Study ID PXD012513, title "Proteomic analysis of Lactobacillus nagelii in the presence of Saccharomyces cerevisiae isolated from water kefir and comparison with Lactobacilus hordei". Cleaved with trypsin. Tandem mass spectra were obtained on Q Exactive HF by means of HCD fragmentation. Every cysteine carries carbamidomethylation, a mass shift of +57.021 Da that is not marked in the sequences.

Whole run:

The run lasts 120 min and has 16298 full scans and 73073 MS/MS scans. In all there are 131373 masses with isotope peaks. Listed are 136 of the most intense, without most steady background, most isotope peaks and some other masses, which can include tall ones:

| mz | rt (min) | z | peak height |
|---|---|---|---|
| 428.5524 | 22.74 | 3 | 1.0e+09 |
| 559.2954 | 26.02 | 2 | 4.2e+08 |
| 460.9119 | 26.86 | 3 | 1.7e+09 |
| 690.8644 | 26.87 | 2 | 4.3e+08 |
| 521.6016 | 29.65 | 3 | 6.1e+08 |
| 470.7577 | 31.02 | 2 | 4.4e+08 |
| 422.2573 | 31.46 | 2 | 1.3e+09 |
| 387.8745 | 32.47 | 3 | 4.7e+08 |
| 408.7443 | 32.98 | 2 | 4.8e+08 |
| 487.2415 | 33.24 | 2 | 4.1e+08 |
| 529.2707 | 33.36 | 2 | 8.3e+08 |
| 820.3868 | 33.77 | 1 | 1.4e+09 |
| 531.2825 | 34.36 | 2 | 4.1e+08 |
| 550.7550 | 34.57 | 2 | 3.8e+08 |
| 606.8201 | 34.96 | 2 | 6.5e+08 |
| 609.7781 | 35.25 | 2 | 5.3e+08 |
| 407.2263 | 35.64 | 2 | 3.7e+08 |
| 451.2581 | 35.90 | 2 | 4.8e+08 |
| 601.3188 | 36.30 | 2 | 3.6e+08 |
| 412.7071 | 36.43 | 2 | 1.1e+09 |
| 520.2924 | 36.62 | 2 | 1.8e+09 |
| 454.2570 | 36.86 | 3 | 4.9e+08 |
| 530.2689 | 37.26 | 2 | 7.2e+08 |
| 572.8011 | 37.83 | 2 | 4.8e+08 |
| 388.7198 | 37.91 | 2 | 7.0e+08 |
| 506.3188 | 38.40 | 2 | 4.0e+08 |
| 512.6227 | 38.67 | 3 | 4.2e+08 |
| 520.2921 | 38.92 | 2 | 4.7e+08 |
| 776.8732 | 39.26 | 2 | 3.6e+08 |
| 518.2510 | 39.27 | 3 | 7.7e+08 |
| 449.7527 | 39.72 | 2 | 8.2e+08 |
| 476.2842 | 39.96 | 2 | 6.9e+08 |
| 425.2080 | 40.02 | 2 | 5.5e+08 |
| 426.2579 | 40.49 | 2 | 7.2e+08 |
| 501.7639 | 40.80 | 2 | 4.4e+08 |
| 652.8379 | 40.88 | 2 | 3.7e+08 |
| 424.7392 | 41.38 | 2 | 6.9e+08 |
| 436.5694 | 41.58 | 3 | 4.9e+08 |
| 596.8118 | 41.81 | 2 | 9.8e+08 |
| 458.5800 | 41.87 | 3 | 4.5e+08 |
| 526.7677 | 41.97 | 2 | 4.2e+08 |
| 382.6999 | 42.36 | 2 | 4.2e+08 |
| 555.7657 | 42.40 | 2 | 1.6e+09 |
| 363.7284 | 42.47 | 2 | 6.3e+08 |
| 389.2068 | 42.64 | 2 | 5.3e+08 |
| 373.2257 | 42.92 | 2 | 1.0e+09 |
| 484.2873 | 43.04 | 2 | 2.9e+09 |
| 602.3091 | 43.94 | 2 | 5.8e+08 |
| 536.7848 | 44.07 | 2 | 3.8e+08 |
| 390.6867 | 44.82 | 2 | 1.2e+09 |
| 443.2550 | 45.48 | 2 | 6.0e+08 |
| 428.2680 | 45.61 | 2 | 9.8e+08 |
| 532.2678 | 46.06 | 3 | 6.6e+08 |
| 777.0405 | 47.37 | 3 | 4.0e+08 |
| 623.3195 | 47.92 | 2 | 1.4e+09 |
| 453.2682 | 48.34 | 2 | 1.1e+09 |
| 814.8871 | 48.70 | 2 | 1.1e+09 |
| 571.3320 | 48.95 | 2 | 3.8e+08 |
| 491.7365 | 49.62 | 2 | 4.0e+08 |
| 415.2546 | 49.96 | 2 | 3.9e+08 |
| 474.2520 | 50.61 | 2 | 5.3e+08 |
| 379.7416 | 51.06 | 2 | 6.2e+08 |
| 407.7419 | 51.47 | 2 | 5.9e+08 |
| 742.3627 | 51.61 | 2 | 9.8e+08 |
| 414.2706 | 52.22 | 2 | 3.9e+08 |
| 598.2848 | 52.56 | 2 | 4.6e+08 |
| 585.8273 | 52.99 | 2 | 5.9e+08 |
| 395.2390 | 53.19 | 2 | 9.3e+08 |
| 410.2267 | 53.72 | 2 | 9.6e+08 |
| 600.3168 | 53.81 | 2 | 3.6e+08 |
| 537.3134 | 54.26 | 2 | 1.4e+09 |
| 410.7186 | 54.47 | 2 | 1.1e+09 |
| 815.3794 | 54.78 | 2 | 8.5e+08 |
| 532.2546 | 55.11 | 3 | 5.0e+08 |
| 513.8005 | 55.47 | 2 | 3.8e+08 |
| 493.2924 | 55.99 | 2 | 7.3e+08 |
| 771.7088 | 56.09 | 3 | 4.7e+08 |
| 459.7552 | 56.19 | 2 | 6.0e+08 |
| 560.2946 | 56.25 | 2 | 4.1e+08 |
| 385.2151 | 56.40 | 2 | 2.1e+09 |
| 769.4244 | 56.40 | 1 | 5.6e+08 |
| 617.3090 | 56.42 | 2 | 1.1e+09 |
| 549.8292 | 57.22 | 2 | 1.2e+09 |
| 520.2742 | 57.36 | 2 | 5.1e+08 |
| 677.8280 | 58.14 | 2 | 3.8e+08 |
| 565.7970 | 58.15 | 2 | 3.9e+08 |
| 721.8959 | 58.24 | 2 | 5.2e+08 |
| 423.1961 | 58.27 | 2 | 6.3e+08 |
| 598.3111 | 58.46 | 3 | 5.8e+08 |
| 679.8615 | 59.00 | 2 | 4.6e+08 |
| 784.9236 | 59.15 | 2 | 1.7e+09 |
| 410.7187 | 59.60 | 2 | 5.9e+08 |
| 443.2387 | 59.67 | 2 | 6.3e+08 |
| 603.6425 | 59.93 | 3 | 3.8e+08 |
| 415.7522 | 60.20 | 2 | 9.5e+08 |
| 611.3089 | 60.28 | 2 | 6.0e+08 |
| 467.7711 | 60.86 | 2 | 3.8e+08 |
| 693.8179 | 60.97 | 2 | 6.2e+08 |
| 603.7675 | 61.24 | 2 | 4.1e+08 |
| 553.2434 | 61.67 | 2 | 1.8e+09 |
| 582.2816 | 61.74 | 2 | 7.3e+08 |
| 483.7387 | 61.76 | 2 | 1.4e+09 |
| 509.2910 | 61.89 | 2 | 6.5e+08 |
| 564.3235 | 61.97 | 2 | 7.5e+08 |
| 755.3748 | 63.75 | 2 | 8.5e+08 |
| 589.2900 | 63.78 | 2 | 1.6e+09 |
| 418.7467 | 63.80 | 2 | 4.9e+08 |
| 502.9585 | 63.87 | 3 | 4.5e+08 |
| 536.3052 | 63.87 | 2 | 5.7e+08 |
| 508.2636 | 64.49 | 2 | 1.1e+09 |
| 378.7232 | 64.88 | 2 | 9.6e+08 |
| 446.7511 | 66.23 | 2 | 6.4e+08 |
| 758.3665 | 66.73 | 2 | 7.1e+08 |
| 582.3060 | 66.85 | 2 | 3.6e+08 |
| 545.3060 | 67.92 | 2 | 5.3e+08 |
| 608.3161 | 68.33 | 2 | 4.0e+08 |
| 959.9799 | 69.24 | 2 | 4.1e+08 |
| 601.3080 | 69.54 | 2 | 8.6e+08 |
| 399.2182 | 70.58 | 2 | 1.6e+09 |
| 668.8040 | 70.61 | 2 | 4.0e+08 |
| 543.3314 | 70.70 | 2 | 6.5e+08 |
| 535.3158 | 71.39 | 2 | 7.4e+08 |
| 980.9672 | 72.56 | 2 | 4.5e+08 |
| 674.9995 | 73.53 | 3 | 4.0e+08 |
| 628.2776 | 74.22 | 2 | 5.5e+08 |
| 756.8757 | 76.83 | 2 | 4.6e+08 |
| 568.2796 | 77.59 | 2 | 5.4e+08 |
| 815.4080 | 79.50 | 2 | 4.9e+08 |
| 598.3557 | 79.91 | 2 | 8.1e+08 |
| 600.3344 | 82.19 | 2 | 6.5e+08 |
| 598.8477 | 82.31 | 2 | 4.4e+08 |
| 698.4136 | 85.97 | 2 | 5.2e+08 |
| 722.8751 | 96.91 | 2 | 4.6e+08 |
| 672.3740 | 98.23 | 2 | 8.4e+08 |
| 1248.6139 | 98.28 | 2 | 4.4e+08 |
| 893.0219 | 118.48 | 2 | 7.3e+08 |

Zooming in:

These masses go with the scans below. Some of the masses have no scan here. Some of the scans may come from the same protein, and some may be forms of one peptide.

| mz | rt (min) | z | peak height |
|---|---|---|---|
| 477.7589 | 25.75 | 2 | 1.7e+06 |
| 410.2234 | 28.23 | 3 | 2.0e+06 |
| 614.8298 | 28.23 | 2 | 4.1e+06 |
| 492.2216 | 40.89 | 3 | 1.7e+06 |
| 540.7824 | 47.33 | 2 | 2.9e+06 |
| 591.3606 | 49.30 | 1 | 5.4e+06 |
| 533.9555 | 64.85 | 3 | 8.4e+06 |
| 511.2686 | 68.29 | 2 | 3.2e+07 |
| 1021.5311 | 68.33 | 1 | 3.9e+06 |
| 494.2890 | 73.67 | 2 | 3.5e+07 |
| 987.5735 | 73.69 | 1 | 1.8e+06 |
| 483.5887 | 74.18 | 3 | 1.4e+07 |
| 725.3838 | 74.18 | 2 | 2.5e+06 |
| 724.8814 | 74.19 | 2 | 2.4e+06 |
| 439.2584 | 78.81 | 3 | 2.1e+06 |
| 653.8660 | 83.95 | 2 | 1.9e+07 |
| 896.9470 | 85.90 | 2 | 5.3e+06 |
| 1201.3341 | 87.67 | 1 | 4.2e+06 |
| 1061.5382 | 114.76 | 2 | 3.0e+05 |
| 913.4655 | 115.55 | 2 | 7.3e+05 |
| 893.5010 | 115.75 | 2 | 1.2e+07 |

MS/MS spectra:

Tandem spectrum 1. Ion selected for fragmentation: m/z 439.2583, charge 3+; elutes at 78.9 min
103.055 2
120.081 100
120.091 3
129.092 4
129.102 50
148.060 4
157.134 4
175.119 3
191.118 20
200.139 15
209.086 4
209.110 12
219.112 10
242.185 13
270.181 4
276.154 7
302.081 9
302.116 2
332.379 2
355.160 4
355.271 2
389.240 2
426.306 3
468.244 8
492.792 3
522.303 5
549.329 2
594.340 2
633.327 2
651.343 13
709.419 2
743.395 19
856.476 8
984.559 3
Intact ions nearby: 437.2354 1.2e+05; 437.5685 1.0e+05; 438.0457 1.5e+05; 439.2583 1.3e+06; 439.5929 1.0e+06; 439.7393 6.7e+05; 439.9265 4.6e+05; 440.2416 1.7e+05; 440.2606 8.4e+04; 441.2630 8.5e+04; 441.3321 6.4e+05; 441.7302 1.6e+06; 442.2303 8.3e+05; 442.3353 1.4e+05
Leading candidate: FAIKLPQEIKE
Confidence: 99%
Source protein: Malate dehydrogenase (BSQ49_10025, A0A3S6QQZ2, Liquorilactobacillus hordei)
Peak annotations:
103.055 2 n/a
120.081 100 imm(F)
120.091 3 n/a
129.092 4 n/a
129.102 50 n/a
148.060 4 y1
157.134 4 n/a
175.119 3 n/a
191.118 20 a2
200.139 15 n/a
209.086 4 n/a
209.110 12 n/a
219.112 10 b2
242.185 13 int. IK
270.181 4 n/a
276.154 7 y2
302.081 9 n/a
302.116 2 n/a
332.379 2 n/a
355.160 4 int. PQE
355.271 2 int. IKL
389.240 2 y3
426.306 3 int. AIKL
468.244 8 int. LPQE
492.792 3 y8^2
522.303 5 n/a
549.329 2 y9^2
594.340 2 n/a
633.327 2 n/a
651.343 13 n/a
709.419 2 n/a
743.395 19 y6
856.476 8 y7
984.559 3 y8

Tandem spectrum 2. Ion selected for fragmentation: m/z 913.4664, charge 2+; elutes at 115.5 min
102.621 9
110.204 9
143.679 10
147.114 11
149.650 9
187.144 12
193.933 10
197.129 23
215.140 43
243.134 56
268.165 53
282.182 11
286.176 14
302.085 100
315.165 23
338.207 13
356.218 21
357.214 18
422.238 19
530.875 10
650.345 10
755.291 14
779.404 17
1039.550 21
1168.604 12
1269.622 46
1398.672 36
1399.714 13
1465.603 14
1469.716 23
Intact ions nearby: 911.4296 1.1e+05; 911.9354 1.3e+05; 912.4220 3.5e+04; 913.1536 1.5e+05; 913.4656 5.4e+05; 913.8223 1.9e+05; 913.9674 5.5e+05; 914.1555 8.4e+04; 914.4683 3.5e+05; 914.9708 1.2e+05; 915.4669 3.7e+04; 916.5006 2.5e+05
Leading candidate: ITAAAETEFLEEVFQK
Confidence: 99%
Source protein: Malate dehydrogenase (BSQ49_10025, A0A3S6QQZ2, Liquorilactobacillus hordei)
Peak annotations:
102.621 9 n/a
110.204 9 n/a
143.679 10 n/a
147.114 11 y1
149.650 9 n/a
187.144 12 a2
193.933 10 n/a
197.129 23 b2-18
215.140 43 b2
243.134 56 int. LE
268.165 53 b3-18
282.182 11 n/a
286.176 14 b3
302.085 100 n/a
315.165 23 int. TAAA
338.207 13 n/a
356.218 21 n/a
357.214 18 b4
422.238 19 y3
530.875 10 n/a
650.345 10 y5
755.291 14 n/a
779.404 17 y6
1039.550 21 y8
1168.604 12 y9
1269.622 46 y10
1398.672 36 y11
1399.714 13 n/a
1465.603 14 n/a
1469.716 23 y12

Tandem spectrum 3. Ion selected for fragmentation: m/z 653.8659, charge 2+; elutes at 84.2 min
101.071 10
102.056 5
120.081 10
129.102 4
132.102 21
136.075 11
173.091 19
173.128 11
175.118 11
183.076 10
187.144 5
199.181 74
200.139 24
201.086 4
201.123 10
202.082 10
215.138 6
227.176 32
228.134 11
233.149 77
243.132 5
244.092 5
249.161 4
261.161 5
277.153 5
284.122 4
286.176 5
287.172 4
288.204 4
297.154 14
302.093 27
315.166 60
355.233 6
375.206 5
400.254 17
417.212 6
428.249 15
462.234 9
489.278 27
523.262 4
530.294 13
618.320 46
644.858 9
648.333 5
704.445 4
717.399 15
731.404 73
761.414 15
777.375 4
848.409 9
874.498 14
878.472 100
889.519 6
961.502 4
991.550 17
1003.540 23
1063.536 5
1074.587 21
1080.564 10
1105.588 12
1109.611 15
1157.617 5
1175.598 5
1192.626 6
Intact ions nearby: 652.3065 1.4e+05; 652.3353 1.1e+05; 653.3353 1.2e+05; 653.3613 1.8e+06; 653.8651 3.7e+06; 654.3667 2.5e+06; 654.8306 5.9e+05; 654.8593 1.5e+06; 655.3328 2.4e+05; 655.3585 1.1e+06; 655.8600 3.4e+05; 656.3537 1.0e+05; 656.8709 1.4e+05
Leading candidate: LLQDKYIEATL
Confidence: 95%
Source protein: D-alanine aminotransferase (BSQ49_05380, A0A3Q8C9G4, Liquorilactobacillus hordei)
Peak annotations:
101.071 10 imm(Q)
102.056 5 imm(E)
120.081 10 n/a
129.102 4 n/a
132.102 21 y1
136.075 11 imm(Y)
173.091 19 n/a
173.128 11 n/a
175.118 11 n/a
183.076 10 n/a
187.144 5 n/a
199.181 74 a2
200.139 24 n/a
201.086 4 n/a
201.123 10 n/a
202.082 10 n/a
215.138 6 y2-18
227.176 32 b2
228.134 11 n/a
233.149 77 y2
243.132 5 n/a
244.092 5 n/a
249.161 4 n/a
261.161 5 n/a
277.153 5 n/a
284.122 4 n/a
286.176 5 y3-18
287.172 4 n/a
288.204 4 n/a
297.154 14 n/a
302.093 27 n/a
315.166 60 n/a
355.233 6 b3
375.206 5 n/a
400.254 17 n/a
417.212 6 n/a
428.249 15 n/a
462.234 9 n/a
489.278 27 n/a
523.262 4 n/a
530.294 13 n/a
618.320 46 n/a
644.858 9 precursor-18^2
648.333 5 n/a
704.445 4 n/a
717.399 15 n/a
731.404 73 n/a
761.414 15 b6
777.375 4 n/a
848.409 9 n/a
874.498 14 b7
878.472 100 n/a
889.519 6 n/a
961.502 4 n/a
991.550 17 n/a
1003.540 23 b8
1063.536 5 y9-17
1074.587 21 b9
1080.564 10 y9
1105.588 12 n/a
1109.611 15 n/a
1157.617 5 b10-18
1175.598 5 n/a
1192.626 6 n/a
Apparently also in the isolation window: LSNLFIESNIR (2+, m/z 653.36): 175.118 -> y1, 201.123 -> b2, 288.204 -> y2, 315.166 -> b3, 428.249 -> b4, 489.278 -> y4, 618.320 -> y5, 731.404 -> y6, 878.472 -> y7, 991.550 -> y8, 1192.626 -> y10

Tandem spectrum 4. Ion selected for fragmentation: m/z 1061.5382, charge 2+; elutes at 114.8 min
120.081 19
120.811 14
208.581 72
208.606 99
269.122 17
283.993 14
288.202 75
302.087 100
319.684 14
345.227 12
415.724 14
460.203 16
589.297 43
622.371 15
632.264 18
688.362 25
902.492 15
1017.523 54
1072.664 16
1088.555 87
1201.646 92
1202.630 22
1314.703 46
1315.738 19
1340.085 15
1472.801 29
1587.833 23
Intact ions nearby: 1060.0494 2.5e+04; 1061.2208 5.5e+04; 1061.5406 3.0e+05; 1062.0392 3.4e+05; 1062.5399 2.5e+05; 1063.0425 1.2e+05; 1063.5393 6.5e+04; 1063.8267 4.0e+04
Leading candidate: AGFSATDGTLLADTLVDADLR
Confidence: 99%
Source protein: Malate dehydrogenase (BSQ49_10025, A0A3S6QQZ2, Liquorilactobacillus hordei)
Peak annotations:
120.081 19 imm(F)
120.811 14 n/a
208.581 72 n/a
208.606 99 n/a
269.122 17 n/a
283.993 14 n/a
288.202 75 y2
302.087 100 n/a
319.684 14 n/a
345.227 12 n/a
415.724 14 n/a
460.203 16 n/a
589.297 43 y5
622.371 15 n/a
632.264 18 b7-18
688.362 25 y6
902.492 15 y8
1017.523 54 y9
1072.664 16 n/a
1088.555 87 y10
1201.646 92 y11
1202.630 22 n/a
1314.703 46 y12
1315.738 19 n/a
1340.085 15 n/a
1472.801 29 y14
1587.833 23 y15

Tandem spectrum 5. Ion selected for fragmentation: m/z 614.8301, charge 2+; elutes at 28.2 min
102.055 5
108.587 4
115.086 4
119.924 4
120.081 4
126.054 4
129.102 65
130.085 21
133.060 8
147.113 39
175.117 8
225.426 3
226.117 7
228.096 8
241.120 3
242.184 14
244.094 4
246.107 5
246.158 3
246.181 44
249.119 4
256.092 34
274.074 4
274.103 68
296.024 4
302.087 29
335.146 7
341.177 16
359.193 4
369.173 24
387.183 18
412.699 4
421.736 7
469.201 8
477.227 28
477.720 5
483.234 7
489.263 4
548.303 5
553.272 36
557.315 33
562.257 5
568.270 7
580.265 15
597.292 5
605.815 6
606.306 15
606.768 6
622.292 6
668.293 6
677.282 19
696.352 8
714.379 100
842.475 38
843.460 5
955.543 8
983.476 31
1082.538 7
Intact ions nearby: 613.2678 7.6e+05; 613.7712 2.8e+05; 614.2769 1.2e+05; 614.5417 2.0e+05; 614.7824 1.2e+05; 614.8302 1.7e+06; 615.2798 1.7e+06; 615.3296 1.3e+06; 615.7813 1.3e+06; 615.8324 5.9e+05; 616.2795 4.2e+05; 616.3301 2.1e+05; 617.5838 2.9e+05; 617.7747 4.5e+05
Leading candidate: DGTIKPQNEVK
Confidence: 99%
Source protein: Malate dehydrogenase (BSQ49_10025, A0A3S6QQZ2, Liquorilactobacillus hordei)
Peak annotations:
102.055 5 imm(E)
108.587 4 n/a
115.086 4 n/a
119.924 4 n/a
120.081 4 n/a
126.054 4 n/a
129.102 65 y1-18
130.085 21 y1-17
133.060 8 n/a
147.113 39 y1
175.117 8 n/a
225.426 3 n/a
226.117 7 int. PQ
228.096 8 n/a
241.120 3 n/a
242.184 14 int. IK
244.094 4 int. NE
246.107 5 a3
246.158 3 n/a
246.181 44 y2
249.119 4 n/a
256.092 34 b3-18
274.074 4 n/a
274.103 68 b3
296.024 4 n/a
302.087 29 n/a
335.146 7 n/a
341.177 16 n/a
359.193 4 a4
369.173 24 b4-18
387.183 18 b4
412.699 4 n/a
421.736 7 y7^2
469.201 8 int. PQNE
477.227 28 n/a
477.720 5 n/a
483.234 7 b9-18^2
489.263 4 y4
548.303 5 y10-18^2
553.272 36 n/a
557.315 33 y10^2
562.257 5 n/a
568.270 7 int. PQNEV
580.265 15 n/a
597.292 5 n/a
605.815 6 precursor-18^2
606.306 15 precursor-17^2
606.768 6 n/a
622.292 6 n/a
668.293 6 n/a
677.282 19 n/a
696.352 8 n/a
714.379 100 y6
842.475 38 y7
843.460 5 n/a
955.543 8 y8
983.476 31 b9
1082.538 7 b10

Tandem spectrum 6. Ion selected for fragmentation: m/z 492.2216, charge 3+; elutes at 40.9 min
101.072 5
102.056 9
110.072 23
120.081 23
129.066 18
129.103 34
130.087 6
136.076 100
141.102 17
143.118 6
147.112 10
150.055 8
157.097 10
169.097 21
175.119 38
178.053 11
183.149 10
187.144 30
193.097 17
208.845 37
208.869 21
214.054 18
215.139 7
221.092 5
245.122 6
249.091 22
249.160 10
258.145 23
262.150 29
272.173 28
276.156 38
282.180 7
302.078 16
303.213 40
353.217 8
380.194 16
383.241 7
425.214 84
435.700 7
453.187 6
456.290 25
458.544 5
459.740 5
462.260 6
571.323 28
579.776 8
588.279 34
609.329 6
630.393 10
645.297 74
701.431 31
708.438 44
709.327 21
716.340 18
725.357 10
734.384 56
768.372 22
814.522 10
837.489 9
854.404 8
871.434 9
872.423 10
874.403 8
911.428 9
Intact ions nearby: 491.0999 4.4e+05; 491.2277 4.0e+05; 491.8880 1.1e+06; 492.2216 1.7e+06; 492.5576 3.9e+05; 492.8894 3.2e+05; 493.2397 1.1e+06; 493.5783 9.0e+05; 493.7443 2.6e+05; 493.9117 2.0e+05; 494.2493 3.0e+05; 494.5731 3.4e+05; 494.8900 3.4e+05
Leading candidate: NSNHFGTAGYYSR with an M+1 precursor
Confidence: 99%
Source protein: Malate dehydrogenase (BSQ49_10025, A0A3S6QQZ2, Liquorilactobacillus hordei)
Peak annotations:
101.072 5 n/a
102.056 9 n/a
110.072 23 imm(H)
120.081 23 imm(F)
129.066 18 n/a
129.103 34 n/a
130.087 6 n/a
136.076 100 imm(Y)
141.102 17 n/a
143.118 6 n/a
147.112 10 n/a
150.055 8 n/a
157.097 10 n/a
169.097 21 n/a
175.119 38 y1
178.053 11 n/a
183.149 10 n/a
187.144 30 n/a
193.097 17 n/a
208.845 37 n/a
208.869 21 n/a
214.054 18 n/a
215.139 7 n/a
221.092 5 n/a
245.122 6 y2-17
249.091 22 n/a
249.160 10 n/a
258.145 23 n/a
262.150 29 y2
272.173 28 n/a
276.156 38 n/a
282.180 7 n/a
302.078 16 n/a
303.213 40 n/a
353.217 8 n/a
380.194 16 n/a
383.241 7 n/a
425.214 84 y3
435.700 7 n/a
453.187 6 b4
456.290 25 n/a
458.544 5 n/a
459.740 5 n/a
462.260 6 n/a
571.323 28 n/a
579.776 8 y10^2
588.279 34 y4
609.329 6 n/a
630.393 10 n/a
645.297 74 y5
701.431 31 n/a
708.438 44 n/a
709.327 21 n/a
716.340 18 y6
725.357 10 n/a
734.384 56 n/a
768.372 22 n/a
814.522 10 n/a
837.489 9 n/a
854.404 8 n/a
871.434 9 n/a
872.423 10 n/a
874.403 8 y8
911.428 9 n/a

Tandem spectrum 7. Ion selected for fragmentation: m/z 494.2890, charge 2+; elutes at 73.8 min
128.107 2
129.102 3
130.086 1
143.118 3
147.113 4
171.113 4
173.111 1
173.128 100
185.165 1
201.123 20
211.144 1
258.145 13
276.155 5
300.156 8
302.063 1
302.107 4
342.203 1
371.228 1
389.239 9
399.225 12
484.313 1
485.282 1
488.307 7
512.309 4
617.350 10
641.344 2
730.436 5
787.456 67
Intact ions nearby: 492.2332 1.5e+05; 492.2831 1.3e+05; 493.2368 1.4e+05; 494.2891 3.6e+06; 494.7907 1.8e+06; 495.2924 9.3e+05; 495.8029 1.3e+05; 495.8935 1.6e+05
Leading candidate: SLGLEVIEK
Confidence: 99%
Source protein: D-alanine aminotransferase (BSQ49_05380, A0A3Q8C9G4, Liquorilactobacillus hordei)
Peak annotations:
128.107 2 n/a
129.102 3 y1-18
130.086 1 y1-17
143.118 3 int. LG-28
147.113 4 y1
171.113 4 int. LG
173.111 1 n/a
173.128 100 a2
185.165 1 n/a
201.123 20 b2
211.144 1 n/a
258.145 13 b3
276.155 5 y2
300.156 8 int. GLE
302.063 1 n/a
302.107 4 n/a
342.203 1 int. LEV
371.228 1 b4
389.239 9 y3
399.225 12 int. GLEV
484.313 1 n/a
485.282 1 precursor-18^2
488.307 7 y4
512.309 4 n/a
617.350 10 y5
641.344 2 n/a
730.436 5 y6
787.456 67 y7

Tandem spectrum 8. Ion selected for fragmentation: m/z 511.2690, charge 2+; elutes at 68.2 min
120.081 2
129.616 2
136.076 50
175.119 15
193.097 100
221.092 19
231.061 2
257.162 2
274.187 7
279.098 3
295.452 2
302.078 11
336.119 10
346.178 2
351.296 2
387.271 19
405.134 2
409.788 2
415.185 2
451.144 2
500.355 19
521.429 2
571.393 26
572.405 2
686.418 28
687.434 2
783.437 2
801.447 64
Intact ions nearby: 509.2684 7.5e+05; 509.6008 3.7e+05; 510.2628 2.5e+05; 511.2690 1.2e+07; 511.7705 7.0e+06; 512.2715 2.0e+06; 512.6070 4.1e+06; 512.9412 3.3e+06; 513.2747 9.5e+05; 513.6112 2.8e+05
Leading candidate: GYDDALLVR
Confidence: 99%
Source protein: D-alanine aminotransferase (BSQ49_05380, A0A3Q8C9G4, Liquorilactobacillus hordei)
Peak annotations:
120.081 2 n/a
129.616 2 n/a
136.076 50 imm(Y)
175.119 15 y1
193.097 100 a2
221.092 19 b2
231.061 2 int. DD
257.162 2 y2-17
274.187 7 y2
279.098 3 int. YD
295.452 2 n/a
302.078 11 n/a
336.119 10 b3
346.178 2 n/a
351.296 2 n/a
387.271 19 y3
405.134 2 n/a
409.788 2 n/a
415.185 2 int. DDAL
451.144 2 b4
500.355 19 y4
521.429 2 n/a
571.393 26 y5
572.405 2 n/a
686.418 28 y6
687.434 2 n/a
783.437 2 y7-18
801.447 64 y7

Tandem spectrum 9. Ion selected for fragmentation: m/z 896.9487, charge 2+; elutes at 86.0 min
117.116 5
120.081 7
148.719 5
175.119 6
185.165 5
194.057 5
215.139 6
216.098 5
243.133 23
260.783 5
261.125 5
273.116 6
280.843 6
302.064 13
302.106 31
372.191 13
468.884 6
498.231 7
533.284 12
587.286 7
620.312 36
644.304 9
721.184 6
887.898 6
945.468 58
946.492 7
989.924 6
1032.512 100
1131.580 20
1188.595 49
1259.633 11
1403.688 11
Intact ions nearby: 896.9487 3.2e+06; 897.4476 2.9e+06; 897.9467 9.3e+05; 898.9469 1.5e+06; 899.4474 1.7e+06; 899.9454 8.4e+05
Leading candidate: ELFGSAGVSPEVSPNFR
Confidence: 99%
Source protein: Acetyltransferase (BSQ49_03850, A0A3Q8CCR2, Liquorilactobacillus hordei)
Peak annotations:
117.116 5 n/a
120.081 7 imm(F)
148.719 5 n/a
175.119 6 y1
185.165 5 n/a
194.057 5 n/a
215.139 6 a2
216.098 5 int. GSA
243.133 23 b2
260.783 5 n/a
261.125 5 n/a
273.116 6 n/a
280.843 6 n/a
302.064 13 n/a
302.106 31 n/a
372.191 13 b3-18
468.884 6 n/a
498.231 7 n/a
533.284 12 y4
587.286 7 b6-18
620.312 36 y5
644.304 9 b7-18
721.184 6 n/a
887.898 6 n/a
945.468 58 b10
946.492 7 n/a
989.924 6 n/a
1032.512 100 y9
1131.580 20 y10
1188.595 49 y11
1259.633 11 y12
1403.688 11 y14

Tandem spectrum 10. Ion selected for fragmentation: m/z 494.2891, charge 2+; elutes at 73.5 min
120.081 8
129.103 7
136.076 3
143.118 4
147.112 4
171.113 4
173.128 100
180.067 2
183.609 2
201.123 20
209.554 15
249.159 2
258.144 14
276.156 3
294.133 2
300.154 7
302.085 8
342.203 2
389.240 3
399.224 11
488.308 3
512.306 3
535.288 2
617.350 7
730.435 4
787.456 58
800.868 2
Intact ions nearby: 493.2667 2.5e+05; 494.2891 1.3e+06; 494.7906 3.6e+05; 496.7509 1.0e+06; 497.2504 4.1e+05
Same precursor as scan 7 and at about the same time. Shared peaks include scan 7's b3, y1, y2, y3, y4, y5, y6 and y7.
Leading candidate: SLGLEVIEK
Confidence: 99%
Source protein: D-alanine aminotransferase (BSQ49_05380, A0A3Q8C9G4, Liquorilactobacillus hordei)
Peak annotations:
120.081 8 n/a
129.103 7 y1-18
136.076 3 n/a
143.118 4 int. LG-28
147.112 4 y1
171.113 4 int. LG
173.128 100 a2
180.067 2 n/a
183.609 2 n/a
201.123 20 b2
209.554 15 n/a
249.159 2 n/a
258.144 14 b3
276.156 3 y2
294.133 2 n/a
300.154 7 int. GLE
302.085 8 n/a
342.203 2 int. LEV
389.240 3 y3
399.224 11 int. GLEV
488.308 3 y4
512.306 3 n/a
535.288 2 n/a
617.350 7 y5
730.435 4 y6
787.456 58 y7
800.868 2 n/a

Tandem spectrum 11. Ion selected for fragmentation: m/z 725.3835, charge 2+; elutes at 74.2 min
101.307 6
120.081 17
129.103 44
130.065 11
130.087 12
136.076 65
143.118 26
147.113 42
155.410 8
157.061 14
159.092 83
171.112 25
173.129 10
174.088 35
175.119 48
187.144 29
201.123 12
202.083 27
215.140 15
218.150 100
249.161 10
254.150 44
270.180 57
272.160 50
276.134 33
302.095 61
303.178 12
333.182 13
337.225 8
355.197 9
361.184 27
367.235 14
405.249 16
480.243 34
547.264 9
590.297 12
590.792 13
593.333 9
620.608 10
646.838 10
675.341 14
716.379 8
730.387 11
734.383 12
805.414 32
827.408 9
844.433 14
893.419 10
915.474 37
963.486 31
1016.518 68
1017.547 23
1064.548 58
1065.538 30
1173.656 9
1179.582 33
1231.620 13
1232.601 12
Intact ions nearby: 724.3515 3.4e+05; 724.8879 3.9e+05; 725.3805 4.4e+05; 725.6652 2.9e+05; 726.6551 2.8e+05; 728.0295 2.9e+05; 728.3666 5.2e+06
Leading candidate: VGLYTANHLFDAK with an M+1 precursor
Confidence: 99%
Source protein: Acetyltransferase (BSQ49_03850, A0A3Q8CCR2, Liquorilactobacillus hordei)
Peak annotations:
101.307 6 n/a
120.081 17 imm(F)
129.103 44 a2
130.065 11 n/a
130.087 12 y1-17
136.076 65 imm(Y)
143.118 26 int. GL-28
147.113 42 y1
155.410 8 n/a
157.061 14 n/a
159.092 83 n/a
171.112 25 int. GL
173.129 10 n/a
174.088 35 n/a
175.119 48 n/a
187.144 29 n/a
201.123 12 y2-17
202.083 27 n/a
215.140 15 n/a
218.150 100 y2
249.161 10 n/a
254.150 44 n/a
270.180 57 b3
272.160 50 n/a
276.134 33 n/a
302.095 61 n/a
303.178 12 n/a
333.182 13 y3
337.225 8 n/a
355.197 9 n/a
361.184 27 n/a
367.235 14 n/a
405.249 16 n/a
480.243 34 y4
547.264 9 n/a
590.297 12 y10^2
590.792 13 n/a
593.333 9 y5
620.608 10 n/a
646.838 10 y11^2
675.341 14 y12^2
716.379 8 precursor-17^2
730.387 11 y6
734.383 12 n/a
805.414 32 n/a
827.408 9 y7-17
844.433 14 y7
893.419 10 n/a
915.474 37 y8
963.486 31 n/a
1016.518 68 y9
1017.547 23 n/a
1064.548 58 n/a
1065.538 30 n/a
1173.656 9 n/a
1179.582 33 y10
1231.620 13 b11
1232.601 12 n/a

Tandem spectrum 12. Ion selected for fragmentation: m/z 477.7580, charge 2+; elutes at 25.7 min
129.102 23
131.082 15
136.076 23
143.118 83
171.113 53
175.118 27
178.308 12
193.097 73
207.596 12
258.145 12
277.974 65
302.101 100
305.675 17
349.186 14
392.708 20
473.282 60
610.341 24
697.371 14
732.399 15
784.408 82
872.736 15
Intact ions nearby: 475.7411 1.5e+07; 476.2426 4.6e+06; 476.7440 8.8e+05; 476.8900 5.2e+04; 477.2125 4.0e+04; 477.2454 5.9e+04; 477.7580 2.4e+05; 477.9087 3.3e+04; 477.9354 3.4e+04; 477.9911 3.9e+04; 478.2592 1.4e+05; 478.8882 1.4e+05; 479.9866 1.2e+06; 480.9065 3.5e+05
Leading candidate: GISSHGIQR
Confidence: 99%
Source protein: Malate dehydrogenase (BSQ49_10025, A0A3S6QQZ2, Liquorilactobacillus hordei)
Peak annotations:
129.102 23 n/a
131.082 15 n/a
136.076 23 n/a
143.118 83 a2
171.113 53 b2
175.118 27 y1
178.308 12 n/a
193.097 73 n/a
207.596 12 n/a
258.145 12 b3
277.974 65 n/a
302.101 100 n/a
305.675 17 y5^2
349.186 14 y6^2
392.708 20 y7^2
473.282 60 y4
610.341 24 y5
697.371 14 y6
732.399 15 n/a
784.408 82 y7
872.736 15 n/a

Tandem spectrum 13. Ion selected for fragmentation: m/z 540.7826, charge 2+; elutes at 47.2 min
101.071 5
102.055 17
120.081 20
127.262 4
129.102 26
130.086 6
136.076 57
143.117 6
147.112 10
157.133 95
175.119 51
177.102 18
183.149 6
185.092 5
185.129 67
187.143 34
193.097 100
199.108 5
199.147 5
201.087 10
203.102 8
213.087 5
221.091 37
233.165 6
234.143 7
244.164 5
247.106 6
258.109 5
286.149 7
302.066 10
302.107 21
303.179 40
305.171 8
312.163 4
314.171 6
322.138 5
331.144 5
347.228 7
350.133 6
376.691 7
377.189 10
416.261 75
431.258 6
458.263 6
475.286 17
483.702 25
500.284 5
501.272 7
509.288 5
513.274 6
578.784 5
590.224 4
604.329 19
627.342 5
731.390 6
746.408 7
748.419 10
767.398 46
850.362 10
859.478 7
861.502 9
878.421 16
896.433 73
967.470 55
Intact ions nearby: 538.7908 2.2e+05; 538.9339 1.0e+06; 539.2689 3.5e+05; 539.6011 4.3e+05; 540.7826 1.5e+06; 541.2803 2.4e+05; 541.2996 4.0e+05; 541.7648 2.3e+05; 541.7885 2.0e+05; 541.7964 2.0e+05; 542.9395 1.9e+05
Leading candidate: LAEYEQLSK
Confidence: 99%
Source protein: MarR family transcriptional regulator (BSQ49_08790, A0A3Q8CA17, Liquorilactobacillus hordei)
Peak annotations:
101.071 5 imm(Q)
102.055 17 imm(E)
120.081 20 n/a
127.262 4 n/a
129.102 26 y1-18
130.086 6 y1-17
136.076 57 imm(Y)
143.117 6 n/a
147.112 10 y1
157.133 95 a2
175.119 51 n/a
177.102 18 n/a
183.149 6 n/a
185.092 5 n/a
185.129 67 b2
187.143 34 n/a
193.097 100 n/a
199.108 5 n/a
199.147 5 n/a
201.087 10 int. AE
203.102 8 n/a
213.087 5 n/a
221.091 37 n/a
233.165 6 n/a
234.143 7 y2
244.164 5 n/a
247.106 6 n/a
258.109 5 int. EQ
286.149 7 n/a
302.066 10 n/a
302.107 21 n/a
303.179 40 n/a
305.171 8 n/a
312.163 4 n/a
314.171 6 b3
322.138 5 n/a
331.144 5 n/a
347.228 7 y3
350.133 6 n/a
376.691 7 n/a
377.189 10 n/a
416.261 75 n/a
431.258 6 n/a
458.263 6 y4-17
475.286 17 y4
483.702 25 n/a
500.284 5 n/a
501.272 7 n/a
509.288 5 n/a
513.274 6 n/a
578.784 5 n/a
590.224 4 n/a
604.329 19 y5
627.342 5 n/a
731.390 6 n/a
746.408 7 n/a
748.419 10 n/a
767.398 46 y6
850.362 10 n/a
859.478 7 n/a
861.502 9 n/a
878.421 16 y7-18
896.433 73 y7
967.470 55 y8

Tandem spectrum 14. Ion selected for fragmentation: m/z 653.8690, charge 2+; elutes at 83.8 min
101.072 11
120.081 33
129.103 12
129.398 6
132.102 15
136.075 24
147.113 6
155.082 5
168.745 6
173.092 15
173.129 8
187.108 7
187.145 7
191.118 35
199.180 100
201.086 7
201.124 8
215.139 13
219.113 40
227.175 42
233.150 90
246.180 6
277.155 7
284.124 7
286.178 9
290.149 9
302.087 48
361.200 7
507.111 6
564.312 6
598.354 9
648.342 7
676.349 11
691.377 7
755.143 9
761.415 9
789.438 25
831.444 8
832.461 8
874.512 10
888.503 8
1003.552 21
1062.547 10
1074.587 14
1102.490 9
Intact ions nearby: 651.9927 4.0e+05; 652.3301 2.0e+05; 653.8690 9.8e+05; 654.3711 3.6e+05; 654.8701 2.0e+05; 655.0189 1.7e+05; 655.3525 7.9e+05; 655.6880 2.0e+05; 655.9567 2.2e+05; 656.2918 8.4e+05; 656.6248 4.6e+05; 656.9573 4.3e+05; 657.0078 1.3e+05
Same precursor as scan 3 and at about the same time. Recurring here: that scan's b2, b6, b7, b8, b9, y1 and y2.
Leading candidate: LLQDKYIEATL
Confidence: 99%
Source protein: D-alanine aminotransferase (BSQ49_05380, A0A3Q8C9G4, Liquorilactobacillus hordei)
Peak annotations:
101.072 11 imm(Q)
120.081 33 n/a
129.103 12 n/a
129.398 6 n/a
132.102 15 y1
136.075 24 imm(Y)
147.113 6 n/a
155.082 5 int. AT-18
168.745 6 n/a
173.092 15 int. AT
173.129 8 n/a
187.108 7 n/a
187.145 7 n/a
191.118 35 n/a
199.180 100 a2
201.086 7 int. EA
201.124 8 n/a
215.139 13 y2-18
219.113 40 n/a
227.175 42 b2
233.150 90 y2
246.180 6 n/a
277.155 7 int. YI
284.124 7 n/a
286.178 9 y3-18
290.149 9 n/a
302.087 48 n/a
361.200 7 n/a
507.111 6 n/a
564.312 6 n/a
598.354 9 b5
648.342 7 n/a
676.349 11 n/a
691.377 7 y6-18
755.143 9 n/a
761.415 9 b6
789.438 25 n/a
831.444 8 n/a
832.461 8 n/a
874.512 10 b7
888.503 8 n/a
1003.552 21 b8
1062.547 10 y9-18
1074.587 14 b9
1102.490 9 n/a

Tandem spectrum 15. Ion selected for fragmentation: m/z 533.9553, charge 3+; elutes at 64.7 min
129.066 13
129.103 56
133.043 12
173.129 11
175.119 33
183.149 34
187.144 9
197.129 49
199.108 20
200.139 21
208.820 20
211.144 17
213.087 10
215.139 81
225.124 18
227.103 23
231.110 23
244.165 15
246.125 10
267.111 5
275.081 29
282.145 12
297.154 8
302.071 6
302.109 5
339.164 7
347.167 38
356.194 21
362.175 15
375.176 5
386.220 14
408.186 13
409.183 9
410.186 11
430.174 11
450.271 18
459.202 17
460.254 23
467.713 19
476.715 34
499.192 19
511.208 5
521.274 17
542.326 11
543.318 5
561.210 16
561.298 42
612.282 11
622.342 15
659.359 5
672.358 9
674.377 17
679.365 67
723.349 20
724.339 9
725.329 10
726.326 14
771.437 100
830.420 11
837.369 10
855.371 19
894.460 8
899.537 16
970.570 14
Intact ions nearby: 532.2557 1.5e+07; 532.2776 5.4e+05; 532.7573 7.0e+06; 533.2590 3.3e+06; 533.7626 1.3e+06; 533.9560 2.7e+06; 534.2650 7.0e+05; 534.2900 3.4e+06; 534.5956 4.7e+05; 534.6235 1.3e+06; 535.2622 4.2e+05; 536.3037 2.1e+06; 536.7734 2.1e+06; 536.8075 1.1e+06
Leading candidate: EIGGCIAKPITIGDR
Confidence: 99%
Source protein: Acetyltransferase (BSQ49_03850, A0A3Q8CCR2, Liquorilactobacillus hordei)
Peak annotations:
129.066 13 n/a
129.103 56 n/a
133.043 12 imm(C(cam))
173.129 11 n/a
175.119 33 y1
183.149 34 int. PI-28
187.144 9 n/a
197.129 49 n/a
199.108 20 n/a
200.139 21 int. AK
208.820 20 n/a
211.144 17 int. PI
213.087 10 n/a
215.139 81 a2
225.124 18 b2-18
227.103 23 n/a
231.110 23 n/a
244.165 15 n/a
246.125 10 n/a
267.111 5 n/a
275.081 29 int. GGC
282.145 12 b3-18
297.154 8 n/a
302.071 6 n/a
302.109 5 n/a
339.164 7 b4-18
347.167 38 y3
356.194 21 n/a
362.175 15 n/a
375.176 5 n/a
386.220 14 y7^2
408.186 13 n/a
409.183 9 n/a
410.186 11 n/a
430.174 11 n/a
450.271 18 y8^2
459.202 17 n/a
460.254 23 y4
467.713 19 n/a
476.715 34 n/a
499.192 19 b5-18
511.208 5 n/a
521.274 17 n/a
542.326 11 y10^2
543.318 5 n/a
561.210 16 n/a
561.298 42 y5
612.282 11 b6-18
622.342 15 y11^2
659.359 5 n/a
672.358 9 n/a
674.377 17 y6
679.365 67 y13^2
723.349 20 n/a
724.339 9 n/a
725.329 10 n/a
726.326 14 n/a
771.437 100 y7
830.420 11 n/a
837.369 10 n/a
855.371 19 n/a
894.460 8 n/a
899.537 16 y8
970.570 14 y9

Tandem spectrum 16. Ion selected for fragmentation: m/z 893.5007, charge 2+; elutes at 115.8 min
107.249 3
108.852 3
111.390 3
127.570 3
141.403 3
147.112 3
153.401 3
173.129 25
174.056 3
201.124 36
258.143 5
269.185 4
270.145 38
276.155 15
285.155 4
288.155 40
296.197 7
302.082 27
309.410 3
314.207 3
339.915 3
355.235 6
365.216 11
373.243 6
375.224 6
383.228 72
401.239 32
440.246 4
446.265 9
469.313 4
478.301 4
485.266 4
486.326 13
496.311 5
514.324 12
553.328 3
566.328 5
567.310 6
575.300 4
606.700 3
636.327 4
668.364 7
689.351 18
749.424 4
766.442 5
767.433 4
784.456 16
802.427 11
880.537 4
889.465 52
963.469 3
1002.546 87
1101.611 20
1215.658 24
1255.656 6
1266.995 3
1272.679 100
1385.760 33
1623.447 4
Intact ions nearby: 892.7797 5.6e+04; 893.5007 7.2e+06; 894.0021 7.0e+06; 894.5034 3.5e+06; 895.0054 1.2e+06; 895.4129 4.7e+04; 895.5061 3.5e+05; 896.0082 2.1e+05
Leading candidate: SLSLLGNVLSLNEAVEK
Confidence: 99%
Source protein: D-alanine aminotransferase (BSQ49_05380, A0A3Q8C9G4, Liquorilactobacillus hordei)
Peak annotations:
107.249 3 n/a
108.852 3 n/a
111.390 3 n/a
127.570 3 n/a
141.403 3 n/a
147.112 3 y1
153.401 3 n/a
173.129 25 a2
174.056 3 n/a
201.124 36 b2
258.143 5 y2-18
269.185 4 n/a
270.145 38 b3-18
276.155 15 y2
285.155 4 int. LGN
288.155 40 b3
296.197 7 int. LSL-18
302.082 27 n/a
309.410 3 n/a
314.207 3 int. LSL
339.915 3 n/a
355.235 6 n/a
365.216 11 n/a
373.243 6 a4
375.224 6 y3
383.228 72 b4-18
401.239 32 b4
440.246 4 n/a
446.265 9 y4
469.313 4 n/a
478.301 4 n/a
485.266 4 n/a
486.326 13 a5
496.311 5 b5-18
514.324 12 b5
553.328 3 b6-18
566.328 5 n/a
567.310 6 n/a
575.300 4 y5
606.700 3 n/a
636.327 4 n/a
668.364 7 b7-17
689.351 18 y6
749.424 4 n/a
766.442 5 b8-18
767.433 4 b8-17
784.456 16 b8
802.427 11 y7
880.537 4 n/a
889.465 52 y8
963.469 3 n/a
1002.546 87 y9
1101.611 20 y10
1215.658 24 y11
1255.656 6 y12-17
1266.995 3 n/a
1272.679 100 y12
1385.760 33 y13
1623.447 4 n/a

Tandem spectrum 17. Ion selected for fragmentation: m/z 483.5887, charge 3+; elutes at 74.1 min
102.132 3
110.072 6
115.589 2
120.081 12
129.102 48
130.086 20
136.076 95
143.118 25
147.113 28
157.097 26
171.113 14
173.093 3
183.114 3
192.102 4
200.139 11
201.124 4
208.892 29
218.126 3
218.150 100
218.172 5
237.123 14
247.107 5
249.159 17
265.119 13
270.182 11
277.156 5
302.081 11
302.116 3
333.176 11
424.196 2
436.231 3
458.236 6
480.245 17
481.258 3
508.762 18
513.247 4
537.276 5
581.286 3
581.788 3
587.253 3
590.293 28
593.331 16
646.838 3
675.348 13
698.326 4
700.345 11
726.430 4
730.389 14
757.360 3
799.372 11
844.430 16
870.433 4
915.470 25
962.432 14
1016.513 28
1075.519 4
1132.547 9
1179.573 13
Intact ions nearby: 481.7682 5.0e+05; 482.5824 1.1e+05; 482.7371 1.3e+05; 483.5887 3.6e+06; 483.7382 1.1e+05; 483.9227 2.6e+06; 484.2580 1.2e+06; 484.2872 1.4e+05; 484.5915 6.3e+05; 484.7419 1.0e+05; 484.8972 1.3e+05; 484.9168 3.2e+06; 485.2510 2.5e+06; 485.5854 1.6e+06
Leading candidate: VGLYTANHLFDAK
Confidence: 99%
Source protein: Acetyltransferase (BSQ49_03850, A0A3Q8CCR2, Liquorilactobacillus hordei)
Peak annotations:
102.132 3 n/a
110.072 6 imm(H)
115.589 2 n/a
120.081 12 imm(F)
129.102 48 a2
130.086 20 y1-17
136.076 95 imm(Y)
143.118 25 int. GL-28
147.113 28 y1
157.097 26 b2
171.113 14 int. GL
173.093 3 int. TA
183.114 3 n/a
192.102 4 n/a
200.139 11 y2-18
201.124 4 y2-17
208.892 29 n/a
218.126 3 n/a
218.150 100 y2
218.172 5 n/a
237.123 14 int. YT-28
247.107 5 int. YT-18
249.159 17 int. LY-28
265.119 13 int. YT
270.182 11 b3
277.156 5 int. LY
302.081 11 n/a
302.116 3 n/a
333.176 11 y3
424.196 2 int. TANH
436.231 3 int. ANHL
458.236 6 y8^2
480.245 17 y4
481.258 3 n/a
508.762 18 y9^2
513.247 4 int. HLFD
537.276 5 n/a
581.286 3 y10-18^2
581.788 3 y10-17^2
587.253 3 n/a
590.293 28 y10^2
593.331 16 y5
646.838 3 y11^2
675.348 13 y12^2
698.326 4 n/a
700.345 11 n/a
726.430 4 n/a
730.389 14 y6
757.360 3 n/a
799.372 11 n/a
844.430 16 y7
870.433 4 n/a
915.470 25 y8
962.432 14 n/a
1016.513 28 y9
1075.519 4 n/a
1132.547 9 n/a
1179.573 13 y10

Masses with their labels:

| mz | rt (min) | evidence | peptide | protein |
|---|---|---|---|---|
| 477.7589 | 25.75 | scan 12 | GISSHGIQR | Malate dehydrogenase (A0A3S6QQZ2) |
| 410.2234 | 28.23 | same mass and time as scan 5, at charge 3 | DGTIKPQNEVK | Malate dehydrogenase (A0A3S6QQZ2) |
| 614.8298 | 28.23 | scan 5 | DGTIKPQNEVK | Malate dehydrogenase (A0A3S6QQZ2) |
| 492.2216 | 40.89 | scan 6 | NSNHFGTAGYYSR with an M+1 precursor | Malate dehydrogenase (A0A3S6QQZ2) |
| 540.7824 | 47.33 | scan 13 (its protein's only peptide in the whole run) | LAEYEQLSK | MarR family transcriptional regulator (A0A3Q8CA17) (rests on one peptide) |
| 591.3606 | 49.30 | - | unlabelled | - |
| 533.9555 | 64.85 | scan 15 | EIGGCIAKPITIGDR | Acetyltransferase (A0A3Q8CCR2) |
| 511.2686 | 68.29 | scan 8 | GYDDALLVR | D-alanine aminotransferase (A0A3Q8C9G4) |
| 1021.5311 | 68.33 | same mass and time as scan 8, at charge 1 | GYDDALLVR | D-alanine aminotransferase (A0A3Q8C9G4) |
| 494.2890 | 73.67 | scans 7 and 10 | SLGLEVIEK | D-alanine aminotransferase (A0A3Q8C9G4) |
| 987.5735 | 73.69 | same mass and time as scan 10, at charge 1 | SLGLEVIEK | D-alanine aminotransferase (A0A3Q8C9G4) |
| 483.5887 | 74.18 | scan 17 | VGLYTANHLFDAK | Acetyltransferase (A0A3Q8CCR2) |
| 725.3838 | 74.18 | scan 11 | VGLYTANHLFDAK with an M+1 precursor | Acetyltransferase (A0A3Q8CCR2) |
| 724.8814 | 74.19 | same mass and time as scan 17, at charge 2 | VGLYTANHLFDAK | Acetyltransferase (A0A3Q8CCR2) |
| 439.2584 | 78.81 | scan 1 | FAIKLPQEIKE | Malate dehydrogenase (A0A3S6QQZ2) |
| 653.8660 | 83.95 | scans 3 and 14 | LLQDKYIEATL | D-alanine aminotransferase (A0A3Q8C9G4) |
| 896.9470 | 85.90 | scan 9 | ELFGSAGVSPEVSPNFR | Acetyltransferase (A0A3Q8CCR2) |
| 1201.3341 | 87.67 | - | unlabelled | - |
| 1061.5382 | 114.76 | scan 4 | AGFSATDGTLLADTLVDADLR | Malate dehydrogenase (A0A3S6QQZ2) |
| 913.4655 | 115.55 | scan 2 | ITAAAETEFLEEVFQK | Malate dehydrogenase (A0A3S6QQZ2) |
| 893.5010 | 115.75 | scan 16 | SLSLLGNVLSLNEAVEK | D-alanine aminotransferase (A0A3Q8C9G4) |

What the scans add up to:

- Scans 1, 2, 4, 5, 6 and 12: 6 peptides of Malate dehydrogenase (BSQ49_10025, A0A3S6QQZ2, Liquorilactobacillus hordei). These scans cover residues 3-48, 58-68, 113-125 and 352-362 of its 362 residues.
- Scans 3, 7, 8, 10, 14 and 16: 4 peptides of D-alanine aminotransferase (BSQ49_05380, A0A3Q8C9G4, Liquorilactobacillus hordei). These scans cover residues 148-173, 217-225 and 269-279 of its 279 residues.
- Scans 9, 11, 15 and 17: 3 peptides of Acetyltransferase (BSQ49_03850, A0A3Q8CCR2, Liquorilactobacillus hordei). These scans cover residues 52-68, 107-119 and 122-136 of its 198 residues.